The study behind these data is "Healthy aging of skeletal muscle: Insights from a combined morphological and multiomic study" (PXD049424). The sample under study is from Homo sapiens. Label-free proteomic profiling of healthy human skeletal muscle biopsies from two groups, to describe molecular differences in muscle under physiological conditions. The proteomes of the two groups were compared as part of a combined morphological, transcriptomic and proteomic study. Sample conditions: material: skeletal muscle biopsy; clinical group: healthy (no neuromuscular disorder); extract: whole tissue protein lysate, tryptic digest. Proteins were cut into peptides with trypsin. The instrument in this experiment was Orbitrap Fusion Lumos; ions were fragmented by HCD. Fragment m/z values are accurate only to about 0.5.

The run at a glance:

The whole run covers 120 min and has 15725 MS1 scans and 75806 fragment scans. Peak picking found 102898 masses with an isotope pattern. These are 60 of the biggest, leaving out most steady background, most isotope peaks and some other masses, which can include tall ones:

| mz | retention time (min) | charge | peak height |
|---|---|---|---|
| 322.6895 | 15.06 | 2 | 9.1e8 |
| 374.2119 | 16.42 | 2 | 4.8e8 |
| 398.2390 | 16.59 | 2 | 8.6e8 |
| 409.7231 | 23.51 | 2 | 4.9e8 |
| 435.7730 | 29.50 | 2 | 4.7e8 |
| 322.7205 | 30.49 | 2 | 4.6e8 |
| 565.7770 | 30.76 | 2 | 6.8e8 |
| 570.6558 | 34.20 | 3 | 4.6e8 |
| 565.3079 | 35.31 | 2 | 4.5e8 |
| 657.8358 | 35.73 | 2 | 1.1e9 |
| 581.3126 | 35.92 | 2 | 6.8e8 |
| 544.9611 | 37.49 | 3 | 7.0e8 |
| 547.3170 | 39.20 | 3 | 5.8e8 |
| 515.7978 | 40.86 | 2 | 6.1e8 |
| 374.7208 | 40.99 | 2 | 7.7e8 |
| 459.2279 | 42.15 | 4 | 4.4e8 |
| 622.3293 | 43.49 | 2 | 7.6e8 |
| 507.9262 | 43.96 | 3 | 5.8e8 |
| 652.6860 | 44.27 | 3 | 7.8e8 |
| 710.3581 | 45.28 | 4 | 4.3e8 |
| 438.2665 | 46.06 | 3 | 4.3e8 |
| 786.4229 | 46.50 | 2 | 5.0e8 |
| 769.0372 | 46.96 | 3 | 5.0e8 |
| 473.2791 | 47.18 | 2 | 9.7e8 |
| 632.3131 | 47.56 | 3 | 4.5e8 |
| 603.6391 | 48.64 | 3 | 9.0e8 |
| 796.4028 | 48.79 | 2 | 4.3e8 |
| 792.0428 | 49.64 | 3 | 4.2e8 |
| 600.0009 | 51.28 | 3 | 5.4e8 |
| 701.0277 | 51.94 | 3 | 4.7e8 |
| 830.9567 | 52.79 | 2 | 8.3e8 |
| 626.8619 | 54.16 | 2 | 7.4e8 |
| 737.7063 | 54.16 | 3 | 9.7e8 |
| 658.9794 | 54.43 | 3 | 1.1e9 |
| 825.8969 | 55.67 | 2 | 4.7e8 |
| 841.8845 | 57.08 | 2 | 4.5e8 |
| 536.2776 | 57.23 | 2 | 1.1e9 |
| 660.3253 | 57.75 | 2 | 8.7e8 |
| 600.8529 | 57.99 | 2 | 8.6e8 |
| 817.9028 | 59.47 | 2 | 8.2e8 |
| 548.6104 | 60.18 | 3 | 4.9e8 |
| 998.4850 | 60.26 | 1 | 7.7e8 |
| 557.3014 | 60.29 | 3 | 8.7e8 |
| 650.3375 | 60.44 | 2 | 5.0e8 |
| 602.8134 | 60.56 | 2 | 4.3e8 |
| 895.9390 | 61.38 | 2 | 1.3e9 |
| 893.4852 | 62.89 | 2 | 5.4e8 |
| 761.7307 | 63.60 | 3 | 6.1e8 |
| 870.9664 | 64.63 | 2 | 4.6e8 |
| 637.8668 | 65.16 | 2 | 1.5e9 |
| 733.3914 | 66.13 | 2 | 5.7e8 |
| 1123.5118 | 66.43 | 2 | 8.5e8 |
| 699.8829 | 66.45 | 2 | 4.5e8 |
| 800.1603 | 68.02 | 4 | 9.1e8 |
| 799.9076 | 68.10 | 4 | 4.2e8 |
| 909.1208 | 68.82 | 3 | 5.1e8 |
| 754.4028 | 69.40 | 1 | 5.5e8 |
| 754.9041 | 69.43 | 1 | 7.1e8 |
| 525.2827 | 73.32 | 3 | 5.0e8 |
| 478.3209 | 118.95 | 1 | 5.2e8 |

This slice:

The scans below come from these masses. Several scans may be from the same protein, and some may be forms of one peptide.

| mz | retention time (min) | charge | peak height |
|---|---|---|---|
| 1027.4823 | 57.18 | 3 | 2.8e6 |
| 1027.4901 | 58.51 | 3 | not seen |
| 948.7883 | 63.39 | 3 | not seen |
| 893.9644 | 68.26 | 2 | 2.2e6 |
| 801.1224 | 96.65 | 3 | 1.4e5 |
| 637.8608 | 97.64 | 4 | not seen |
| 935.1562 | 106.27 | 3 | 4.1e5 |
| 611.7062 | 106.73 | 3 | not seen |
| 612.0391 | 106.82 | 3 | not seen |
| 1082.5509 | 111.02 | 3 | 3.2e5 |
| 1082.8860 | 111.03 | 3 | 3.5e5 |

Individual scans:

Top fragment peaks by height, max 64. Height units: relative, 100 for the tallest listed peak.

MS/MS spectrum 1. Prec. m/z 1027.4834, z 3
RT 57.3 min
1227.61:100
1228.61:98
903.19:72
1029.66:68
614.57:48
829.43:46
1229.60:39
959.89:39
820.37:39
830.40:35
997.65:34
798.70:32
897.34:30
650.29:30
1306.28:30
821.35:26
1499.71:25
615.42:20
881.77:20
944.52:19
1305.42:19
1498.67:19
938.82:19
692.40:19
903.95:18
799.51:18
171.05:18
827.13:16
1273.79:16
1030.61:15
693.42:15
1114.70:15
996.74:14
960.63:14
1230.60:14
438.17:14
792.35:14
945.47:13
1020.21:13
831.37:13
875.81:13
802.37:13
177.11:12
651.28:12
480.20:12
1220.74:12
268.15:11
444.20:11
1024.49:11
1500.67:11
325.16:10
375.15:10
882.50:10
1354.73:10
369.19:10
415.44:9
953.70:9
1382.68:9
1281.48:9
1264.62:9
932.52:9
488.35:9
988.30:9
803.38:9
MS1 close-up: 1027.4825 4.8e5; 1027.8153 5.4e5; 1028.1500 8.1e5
Ion assignments: {"488.35": "y4", "692.40": "y6 +GF", "829.43": "y7 +H", "415.44": "y7 2+", "944.52": "y8 +D", "1227.61": "y11 +PSV", "614.57": "y11 2+", "1498.67": "y14 +P[+15.9949]GT", "798.70": "y15 2+ +P", "827.13": "y16 2+ +G", "1305.42": "y26 2+", "903.19": "y27 3+ +P", "959.89": "y29 3+ +P[+15.9949]G", "1024.49": "b11", "1281.48": "b14 +P[+15.9949]GS", "177.11": "a2", "444.20": "a5", "375.15": "b4 or y3", "945.47": "y8 isotope"}
Interpretation: GFP[+15.9949]GPPGP[+15.9949]DGLP[+15.9949]GSM[+15.9949]GPP[+15.9949]GTPSVDHGFLVTR
Confidence: doubtful
Close rivals: GFP[+15.9949]GPP[+15.9949]GPDGLP[+15.9949]GSM[+15.9949]GP[+15.9949]PGTPSVDHGFLVTR - doubtful
Localization is not certain.
From: Collagen alpha-1(IV) chain (COL4A1, P02462), if the peptide is right

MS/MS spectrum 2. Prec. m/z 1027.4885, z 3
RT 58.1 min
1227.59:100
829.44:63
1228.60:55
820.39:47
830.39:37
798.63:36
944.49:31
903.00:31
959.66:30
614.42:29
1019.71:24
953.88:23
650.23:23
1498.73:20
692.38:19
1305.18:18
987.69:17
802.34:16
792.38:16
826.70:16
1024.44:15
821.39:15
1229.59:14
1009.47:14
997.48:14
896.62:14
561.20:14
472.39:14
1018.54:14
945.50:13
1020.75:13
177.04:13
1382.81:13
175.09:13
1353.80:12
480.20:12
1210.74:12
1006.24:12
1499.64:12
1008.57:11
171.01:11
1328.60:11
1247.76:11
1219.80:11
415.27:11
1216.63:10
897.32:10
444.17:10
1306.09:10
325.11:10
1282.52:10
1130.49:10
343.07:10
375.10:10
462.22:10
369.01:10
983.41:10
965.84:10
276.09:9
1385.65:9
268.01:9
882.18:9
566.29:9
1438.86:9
Ion assignments: {"175.09": "y1 +R", "276.09": "y2 +T", "692.38": "y6", "829.44": "y7 +H", "415.27": "y7 2+", "944.49": "y8 +D", "1130.49": "y10 +SV", "1227.59": "y11 +P", "614.42": "y11 2+", "1328.60": "y12 +T", "1385.65": "y13 +G", "1498.73": "y14 +P[+15.9949]", "798.63": "y15 2+ +P", "1305.18": "y26 2+", "903.00": "y27 3+ +P", "1438.86": "y29 2+ +P[+15.9949]G", "959.66": "y29 3+", "1008.57": "y30 3+ +F", "375.10": "b4", "1024.44": "b11", "1019.71": "b22 2+", "177.04": "a2", "444.17": "a5", "1353.80": "y27 2+ or b28 2+", "830.39": "y7 isotope", "945.50": "y8 isotope", "1228.60": "y11 isotope", "1499.64": "y14 isotope"}
Interpretation: GFP[+15.9949]GPP[+15.9949]GPDGLP[+15.9949]GSM[+15.9949]GPP[+15.9949]GTPSVDHGFLVTR
Confidence: tentative
Close rivals: GFP[+15.9949]GPP[+15.9949]GP[+15.9949]DGLP[+15.9949]GSMGPP[+15.9949]GTPSVDHGFLVTR - doubtful
Localization is not certain.
From: Collagen alpha-1(IV) chain (COL4A1, P02462), if the peptide is right

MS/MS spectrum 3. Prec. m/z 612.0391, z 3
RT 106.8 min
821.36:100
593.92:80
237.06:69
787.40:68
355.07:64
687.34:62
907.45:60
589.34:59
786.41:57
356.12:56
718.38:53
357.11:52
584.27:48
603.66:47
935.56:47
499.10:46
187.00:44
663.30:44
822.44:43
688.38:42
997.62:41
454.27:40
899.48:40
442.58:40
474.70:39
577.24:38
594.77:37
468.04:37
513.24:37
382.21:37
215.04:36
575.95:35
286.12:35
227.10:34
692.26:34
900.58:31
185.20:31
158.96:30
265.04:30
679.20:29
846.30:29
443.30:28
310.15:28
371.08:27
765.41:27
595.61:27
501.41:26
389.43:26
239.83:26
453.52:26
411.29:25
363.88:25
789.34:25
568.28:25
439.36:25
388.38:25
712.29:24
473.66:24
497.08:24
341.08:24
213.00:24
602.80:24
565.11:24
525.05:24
Ion assignments: {"388.38": "y3 +QLK", "501.41": "y4 +L", "687.34": "y5 +W", "786.41": "y6 +V", "899.48": "y7 +L", "821.36": "b7", "411.29": "b7 2+", "468.04": "b8 2+ +L", "787.40": "b13 2+", "371.08": "y3-NH3", "692.26": "b6 or y11 2+", "158.96": "W immonium", "822.44": "b7 isotope"}
Interpretation: LHLSLQELLVWLQLK at M+1
Confidence: confident
From: Dystrophin (DMD, P11532)

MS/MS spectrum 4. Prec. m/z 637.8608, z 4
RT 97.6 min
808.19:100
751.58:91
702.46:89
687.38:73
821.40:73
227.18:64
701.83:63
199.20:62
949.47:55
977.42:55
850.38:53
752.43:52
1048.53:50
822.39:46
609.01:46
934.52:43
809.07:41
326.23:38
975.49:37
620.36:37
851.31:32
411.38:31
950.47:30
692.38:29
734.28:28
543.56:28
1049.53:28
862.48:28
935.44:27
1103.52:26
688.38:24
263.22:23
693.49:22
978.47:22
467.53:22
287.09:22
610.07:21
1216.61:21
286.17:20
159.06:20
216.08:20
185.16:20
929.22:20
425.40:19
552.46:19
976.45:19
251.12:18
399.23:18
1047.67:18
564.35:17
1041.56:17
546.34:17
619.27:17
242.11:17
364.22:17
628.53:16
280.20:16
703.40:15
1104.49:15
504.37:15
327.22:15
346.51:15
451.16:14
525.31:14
Ion assignments: {"504.37": "y4", "619.27": "y5 +D", "734.28": "y6 +D", "862.48": "y7 +K", "975.49": "y8 +L", "1103.52": "y9 +Q", "552.46": "y9 2+", "1216.61": "y10 +L", "609.01": "y10 2+", "701.83": "y11 2+ +W", "751.58": "y12 2+ +V", "808.19": "y13 2+ +L", "929.22": "y15 2+ +EL", "251.12": "b2 +LH", "364.22": "b3 +L", "451.16": "b4 +S", "564.35": "b5 +L", "692.38": "b6 +Q", "821.40": "b7 +E", "411.38": "b7 2+", "934.52": "b8 +L", "1047.67": "b9 +L", "546.34": "b5-H2O", "159.06": "W immonium", "822.39": "b7 isotope", "935.44": "b8 isotope", "976.45": "y8 isotope", "1104.49": "y9 isotope"}
Interpretation: LHLSLQELLVWLQLKDDELSR
Confidence: confident
From: Dystrophin (DMD, P11532)

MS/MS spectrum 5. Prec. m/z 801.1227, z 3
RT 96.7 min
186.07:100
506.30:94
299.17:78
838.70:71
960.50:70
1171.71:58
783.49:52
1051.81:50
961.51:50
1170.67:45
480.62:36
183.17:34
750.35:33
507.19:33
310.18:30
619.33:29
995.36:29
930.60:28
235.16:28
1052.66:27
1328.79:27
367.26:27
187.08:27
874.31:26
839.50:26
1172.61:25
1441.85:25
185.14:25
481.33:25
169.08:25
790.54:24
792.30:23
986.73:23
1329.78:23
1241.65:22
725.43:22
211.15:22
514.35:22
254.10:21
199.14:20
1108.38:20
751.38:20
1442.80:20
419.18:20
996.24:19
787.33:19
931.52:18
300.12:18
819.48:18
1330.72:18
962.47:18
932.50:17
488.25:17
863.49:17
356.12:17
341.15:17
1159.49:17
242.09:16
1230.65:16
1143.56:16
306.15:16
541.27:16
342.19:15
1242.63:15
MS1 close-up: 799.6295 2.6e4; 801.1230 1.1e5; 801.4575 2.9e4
Ion assignments: none made
Interpretation: none found

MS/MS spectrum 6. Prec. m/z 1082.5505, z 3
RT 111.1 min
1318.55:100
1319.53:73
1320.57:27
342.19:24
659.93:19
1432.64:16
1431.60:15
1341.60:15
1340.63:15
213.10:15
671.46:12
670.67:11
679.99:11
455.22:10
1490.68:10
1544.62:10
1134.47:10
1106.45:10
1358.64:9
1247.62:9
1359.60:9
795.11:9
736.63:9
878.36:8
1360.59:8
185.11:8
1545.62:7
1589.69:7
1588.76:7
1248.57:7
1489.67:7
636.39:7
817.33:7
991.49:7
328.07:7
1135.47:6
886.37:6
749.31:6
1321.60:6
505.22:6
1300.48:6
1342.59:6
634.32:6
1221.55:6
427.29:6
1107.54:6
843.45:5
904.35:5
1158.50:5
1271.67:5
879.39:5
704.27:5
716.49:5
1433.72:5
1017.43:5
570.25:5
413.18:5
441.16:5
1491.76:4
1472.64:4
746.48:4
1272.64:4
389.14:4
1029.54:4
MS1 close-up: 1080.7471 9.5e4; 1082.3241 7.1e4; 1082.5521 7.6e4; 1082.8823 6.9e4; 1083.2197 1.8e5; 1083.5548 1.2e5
Ion assignments: {"505.22": "y5", "634.32": "y6 +E", "749.31": "y7 +D", "878.36": "y8 +E", "991.49": "y9 +I", "1106.45": "y10 +D", "1221.55": "y11 +D", "1318.55": "y12 +P", "659.93": "y12 2+", "1431.60": "y13 +L", "716.49": "y13 2+", "1544.62": "y14 +L", "213.10": "b2 +VL", "342.19": "b3 +E", "455.22": "b4 +L", "843.45": "b7 +PYQ", "1029.54": "b9 +GE", "1158.50": "b10 +E", "1271.67": "b11 +L", "1358.64": "b12 +S", "679.99": "b12 2+", "1489.67": "b13 +M", "1588.76": "b14 +V", "795.11": "b14 2+", "1300.48": "y12-H2O", "1340.63": "b12-H2O", "1341.60": "b12-NH3", "1472.64": "b13-NH3", "185.11": "a2", "427.29": "a4", "879.39": "y8 isotope", "1107.54": "y10 isotope", "1272.64": "b11 isotope", "1319.53": "y12 isotope", "1342.59": "b12-NH3 isotope", "1359.60": "b12 isotope", "1432.64": "y13 isotope", "1545.62": "y14 isotope", "1589.69": "b14 isotope"}
Interpretation: VLELPYQGEELSMVILLPDDIEDESTGLK
Confidence: confident
From: Leukocyte elastase inhibitor (SERPINB1, P30740)

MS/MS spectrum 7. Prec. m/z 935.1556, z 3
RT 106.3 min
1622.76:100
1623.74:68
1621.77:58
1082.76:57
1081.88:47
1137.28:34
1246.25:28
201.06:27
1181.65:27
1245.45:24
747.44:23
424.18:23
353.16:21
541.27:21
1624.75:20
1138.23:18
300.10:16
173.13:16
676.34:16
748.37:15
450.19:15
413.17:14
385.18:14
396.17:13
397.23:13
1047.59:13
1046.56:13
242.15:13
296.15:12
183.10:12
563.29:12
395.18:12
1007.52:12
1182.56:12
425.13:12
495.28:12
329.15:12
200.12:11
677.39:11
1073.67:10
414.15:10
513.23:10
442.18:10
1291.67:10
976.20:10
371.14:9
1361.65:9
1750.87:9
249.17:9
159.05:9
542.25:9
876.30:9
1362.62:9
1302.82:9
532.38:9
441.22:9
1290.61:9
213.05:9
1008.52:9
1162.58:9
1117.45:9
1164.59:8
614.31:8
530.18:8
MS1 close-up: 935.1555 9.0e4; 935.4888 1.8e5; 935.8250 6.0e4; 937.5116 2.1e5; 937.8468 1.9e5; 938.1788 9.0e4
Ion assignments: {"450.19": "y3 +FQR", "563.29": "y4 +L", "676.34": "y5 +L", "747.44": "y6 +A", "1046.56": "y8 +IW", "1290.61": "y10 +ED", "1361.65": "y11 +A", "1621.77": "y13 +PY", "1081.88": "y18 2+", "1245.45": "y22 2+", "201.06": "b2 +EA", "371.14": "b4 +LG", "442.18": "b5 +A", "513.23": "b6 +A", "183.10": "b2-H2O", "296.15": "b3-H2O", "353.16": "b4-H2O", "424.18": "b5-H2O", "495.28": "b6-H2O", "1164.59": "b12-NH3", "173.13": "a2", "159.05": "W immonium", "1362.62": "y11 isotope"}
Interpretation: EALGAAQPDSLKPYAEDIWALLFQR at M+1
Confidence: leaning
From: Cullin-associated NEDD8-dissociated protein 2 (CAND2, O75155), if the peptide is right

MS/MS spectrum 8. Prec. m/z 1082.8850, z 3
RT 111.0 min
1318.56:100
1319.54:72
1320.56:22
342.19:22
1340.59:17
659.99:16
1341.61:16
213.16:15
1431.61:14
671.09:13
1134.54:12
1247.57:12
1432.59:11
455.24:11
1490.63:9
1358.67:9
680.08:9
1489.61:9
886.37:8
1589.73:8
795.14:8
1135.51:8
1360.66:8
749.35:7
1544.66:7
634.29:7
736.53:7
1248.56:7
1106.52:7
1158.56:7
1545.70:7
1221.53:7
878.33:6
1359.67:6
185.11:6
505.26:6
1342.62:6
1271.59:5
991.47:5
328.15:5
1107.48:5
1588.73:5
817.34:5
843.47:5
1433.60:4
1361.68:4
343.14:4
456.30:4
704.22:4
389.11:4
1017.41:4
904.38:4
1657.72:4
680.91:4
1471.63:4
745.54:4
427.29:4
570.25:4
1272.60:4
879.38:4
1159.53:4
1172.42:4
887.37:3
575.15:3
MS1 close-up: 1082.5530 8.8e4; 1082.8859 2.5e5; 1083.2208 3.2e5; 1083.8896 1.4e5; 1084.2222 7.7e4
Ion assignments: {"505.26": "y5", "634.29": "y6 +E", "749.35": "y7 +D", "878.33": "y8 +E", "991.47": "y9 +I", "1106.52": "y10 +D", "1221.53": "y11 +D", "1318.56": "y12 +P", "659.99": "y12 2+", "1431.61": "y13 +L", "1544.66": "y14 +L", "1657.72": "y15 +I", "213.16": "b2 +VL", "342.19": "b3 +E", "455.24": "b4 +L", "843.47": "b7 +PYQ", "1158.56": "b10 +GEE", "1271.59": "b11 +L", "1358.67": "b12 +S", "680.08": "b12 2+", "1489.61": "b13 +M", "1588.73": "b14 +V", "1340.59": "b12-H2O", "1471.63": "b13-H2O", "185.11": "a2", "427.29": "a4", "456.30": "b4 isotope", "879.38": "y8 isotope", "1107.48": "y10 isotope", "1159.53": "b10 isotope", "1272.60": "b11 isotope", "1319.54": "y12 isotope", "1359.67": "b12 isotope", "1432.59": "y13 isotope", "1490.63": "b13 isotope", "1545.70": "y14 isotope"}
Interpretation: VLELPYQGEELSMVILLPDDIEDESTGLK at M+1
Confidence: fairly confident
From: Leukocyte elastase inhibitor (SERPINB1, P30740)

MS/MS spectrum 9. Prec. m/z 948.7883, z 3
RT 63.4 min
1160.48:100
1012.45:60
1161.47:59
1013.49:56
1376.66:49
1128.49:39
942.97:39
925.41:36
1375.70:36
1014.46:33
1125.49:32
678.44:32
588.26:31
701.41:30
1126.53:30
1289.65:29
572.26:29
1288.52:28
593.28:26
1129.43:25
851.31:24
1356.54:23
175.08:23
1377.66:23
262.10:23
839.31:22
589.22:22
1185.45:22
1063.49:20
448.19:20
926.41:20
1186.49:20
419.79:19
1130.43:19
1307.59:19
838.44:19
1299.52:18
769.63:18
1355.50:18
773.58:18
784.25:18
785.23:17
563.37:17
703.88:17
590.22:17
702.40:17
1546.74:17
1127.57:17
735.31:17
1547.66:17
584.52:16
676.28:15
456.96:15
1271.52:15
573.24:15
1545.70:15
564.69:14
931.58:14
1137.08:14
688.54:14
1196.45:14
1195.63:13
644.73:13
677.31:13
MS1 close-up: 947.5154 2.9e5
Ion assignments: {"175.08": "y1 +R", "588.26": "y5", "701.41": "y6 +I", "838.44": "y7 +H", "419.79": "y7 2+", "925.41": "y8 +S", "1012.45": "y9 +S", "1125.49": "y10 +L", "563.37": "y10 2+", "1288.52": "y11 +Y", "1375.70": "y12 +S", "688.54": "y12 2+", "1545.70": "y14 +GL", "773.58": "y14 2+", "1137.08": "y21 2+", "572.26": "b4", "784.25": "b6 +PD", "1299.52": "b11", "1356.54": "b12 +G", "735.31": "b13 2+ +L", "851.31": "b15-H2O 2+", "1063.49": "b19-H2O 2+", "644.73": "y18 3+ or y11 2+", "942.97": "p-H2O 3+", "702.40": "y6 isotope", "926.41": "y8 isotope", "1546.74": "y14 isotope"}
Interpretation: NWRDPDQ[+0.9840]TDGLGLSYLSSHIANVER
Confidence: tentative
Close rivals: NWRDPDQTDGLGLSYLSSHIANVER at M+1 - doubtful; N[+0.9840]WRDPDQTDGLGLSYLSSHIANVER - doubtful
From: Gelsolin (GSN, P06396), if the peptide is right

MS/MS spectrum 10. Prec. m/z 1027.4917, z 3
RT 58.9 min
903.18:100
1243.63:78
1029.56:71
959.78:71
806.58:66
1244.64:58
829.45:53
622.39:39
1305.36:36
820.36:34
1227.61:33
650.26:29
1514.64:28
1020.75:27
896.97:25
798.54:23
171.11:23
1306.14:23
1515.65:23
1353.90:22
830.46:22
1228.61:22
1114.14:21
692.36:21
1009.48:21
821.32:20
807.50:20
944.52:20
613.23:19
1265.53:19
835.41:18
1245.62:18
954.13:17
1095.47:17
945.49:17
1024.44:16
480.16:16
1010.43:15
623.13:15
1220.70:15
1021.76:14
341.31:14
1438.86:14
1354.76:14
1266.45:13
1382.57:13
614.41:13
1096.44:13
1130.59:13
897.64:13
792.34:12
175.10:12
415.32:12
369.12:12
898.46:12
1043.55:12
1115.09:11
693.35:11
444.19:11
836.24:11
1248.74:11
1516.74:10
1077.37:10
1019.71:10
Ion assignments: {"175.10": "y1 +R", "692.36": "y6", "829.45": "y7 +H", "415.32": "y7 2+", "944.52": "y8 +D", "1043.55": "y9 +V", "1130.59": "y10 +S", "1243.63": "y11 +P[+15.9949]", "622.39": "y11 2+", "1514.64": "y14 +P[+15.9949]GT", "806.58": "y15 2+ +P", "835.41": "y16 2+ +G", "1114.14": "y22 2+", "1248.74": "y25 2+ +GPD", "1305.36": "y26 2+ +P[+15.9949]", "903.18": "y27 3+ +P", "1382.57": "y28 2+ +G", "1438.86": "y29 2+ +P[+15.9949]", "959.78": "y29 3+", "1024.44": "b11", "1265.53": "b14 +PGS", "1019.71": "b22 2+", "444.19": "a5", "1353.90": "y27 2+ or b28 2+", "693.35": "y6 isotope", "830.46": "y7 isotope", "1244.64": "y11 isotope", "1266.45": "b14 isotope", "1515.65": "y14 isotope"}
Interpretation: GFP[+15.9949]GPP[+15.9949]GPDGLPGSM[+15.9949]GPP[+15.9949]GTP[+15.9949]SVDHGFLVTR
Confidence: tentative
Close rivals: GFP[+15.9949]GPPGP[+15.9949]DGLP[+15.9949]GSMGPP[+15.9949]GTP[+15.9949]SVDHGFLVTR - doubtful
Localization is not certain.
From: Collagen alpha-1(IV) chain (COL4A1, P02462), if the peptide is right

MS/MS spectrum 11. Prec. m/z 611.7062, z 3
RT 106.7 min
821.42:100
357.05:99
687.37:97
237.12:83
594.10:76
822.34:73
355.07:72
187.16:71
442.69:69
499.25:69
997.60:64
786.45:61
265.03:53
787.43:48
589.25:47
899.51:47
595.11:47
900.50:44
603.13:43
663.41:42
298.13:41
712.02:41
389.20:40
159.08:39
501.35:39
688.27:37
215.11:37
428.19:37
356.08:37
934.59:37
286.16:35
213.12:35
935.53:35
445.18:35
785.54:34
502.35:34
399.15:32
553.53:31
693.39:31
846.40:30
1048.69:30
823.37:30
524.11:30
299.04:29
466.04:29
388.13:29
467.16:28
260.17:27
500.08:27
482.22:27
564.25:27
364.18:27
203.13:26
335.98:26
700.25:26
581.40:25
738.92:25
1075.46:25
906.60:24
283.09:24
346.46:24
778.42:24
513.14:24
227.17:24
Relative to scan 4, the neutral mass is about 715.32 Da lighter. Recurring here: scan 4's b3, b5, b7 and b8. Moved by the same mass: that scan's y8 to 260.17 (y2 here), y9 to 388.13 (y3 here), y10 to 501.35 (y4 here).
Ion assignments: {"260.17": "y2 +LK", "388.13": "y3 +Q", "501.35": "y4 +L", "687.37": "y5 +W", "786.45": "y6 +V", "899.51": "y7 +L", "364.18": "b3 +LHL", "564.25": "b5 +SL", "821.42": "b7 +QE", "934.59": "b8 +L", "524.11": "b9 2+ +L", "778.42": "b13-H2O 2+", "159.08": "W immonium", "688.27": "y5 isotope"}
Interpretation: LHLSLQELLVWLQLK
Confidence: confident
From: Dystrophin (DMD, P11532)

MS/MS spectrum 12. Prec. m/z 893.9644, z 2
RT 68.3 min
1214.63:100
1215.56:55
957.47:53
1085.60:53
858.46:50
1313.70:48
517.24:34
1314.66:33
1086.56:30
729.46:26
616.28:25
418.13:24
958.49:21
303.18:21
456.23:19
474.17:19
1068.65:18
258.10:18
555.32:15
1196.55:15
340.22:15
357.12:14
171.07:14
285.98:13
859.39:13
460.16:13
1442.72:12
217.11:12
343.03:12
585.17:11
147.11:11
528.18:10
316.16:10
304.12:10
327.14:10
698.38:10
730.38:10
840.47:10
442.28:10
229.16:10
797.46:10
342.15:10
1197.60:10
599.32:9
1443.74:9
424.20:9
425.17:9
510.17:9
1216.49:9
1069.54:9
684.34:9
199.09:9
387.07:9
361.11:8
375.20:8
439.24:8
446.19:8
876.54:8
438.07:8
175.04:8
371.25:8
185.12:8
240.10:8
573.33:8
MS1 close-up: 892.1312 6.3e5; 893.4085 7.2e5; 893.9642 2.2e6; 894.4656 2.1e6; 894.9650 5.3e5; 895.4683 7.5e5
Ion assignments: {"175.04": "y1 +R", "1085.60": "y8", "1214.63": "y9 +E", "258.10": "b2 +RT", "573.33": "b4 +WE", "858.46": "b6 +ER", "957.47": "b7 +V", "240.10": "b2-H2O", "555.32": "b4-H2O", "684.34": "b5-H2O", "840.47": "b6-H2O", "859.39": "b6 isotope", "958.49": "b7 isotope", "1086.56": "y8 isotope", "1215.56": "y9 isotope"}
Interpretation: RTWEERVC[+57.0215]WPVLR
Confidence: tentative
Close rivals: DEIKSQELNLEGQRK - doubtful
The evidence is split between these peptides.
From: NKG2-F type II integral membrane protein (KLRC4, O43908), if the peptide is right

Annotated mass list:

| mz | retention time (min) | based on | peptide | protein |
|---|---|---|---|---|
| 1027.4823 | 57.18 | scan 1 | GFP[+15.9949]GPPGP[+15.9949]DGLP[+15.9949]GSM[+15.9949]GPP[+15.9949]GTPSVDHGFLVTR (only a guess) | COL4A1, if the peptide is right |
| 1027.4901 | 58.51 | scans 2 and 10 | GFP[+15.9949]GPP[+15.9949]GPDGLP[+15.9949]GSM[+15.9949]GPP[+15.9949]GTPSVDHGFLVTR (uncertain) | COL4A1, if the peptide is right |
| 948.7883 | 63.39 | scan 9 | NWRDPDQ[+0.9840]TDGLGLSYLSSHIANVER (only a guess) | GSN, if the peptide is right |
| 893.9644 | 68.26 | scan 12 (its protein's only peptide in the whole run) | RTWEERVC[+57.0215]WPVLR (only a guess) | KLRC4, if the peptide is right (rests on one peptide) |
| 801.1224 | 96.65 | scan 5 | unassigned | - |
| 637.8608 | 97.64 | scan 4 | LHLSLQELLVWLQLKDDELSR | DMD |
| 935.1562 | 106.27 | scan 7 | EALGAAQPDSLKPYAEDIWALLFQR at M+1 (uncertain) | CAND2, if the peptide is right |
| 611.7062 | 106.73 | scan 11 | LHLSLQELLVWLQLK | DMD |
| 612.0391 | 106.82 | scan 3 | LHLSLQELLVWLQLK at M+1 | DMD |
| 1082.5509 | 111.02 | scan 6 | VLELPYQGEELSMVILLPDDIEDESTGLK | SERPINB1 |
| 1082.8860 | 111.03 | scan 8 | VLELPYQGEELSMVILLPDDIEDESTGLK at M+1 | SERPINB1 |

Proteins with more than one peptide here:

- Scans 3, 4 and 11: 2 peptides of Dystrophin (DMD, P11532). These scans cover residues 2810-2830 of its 3685 residues.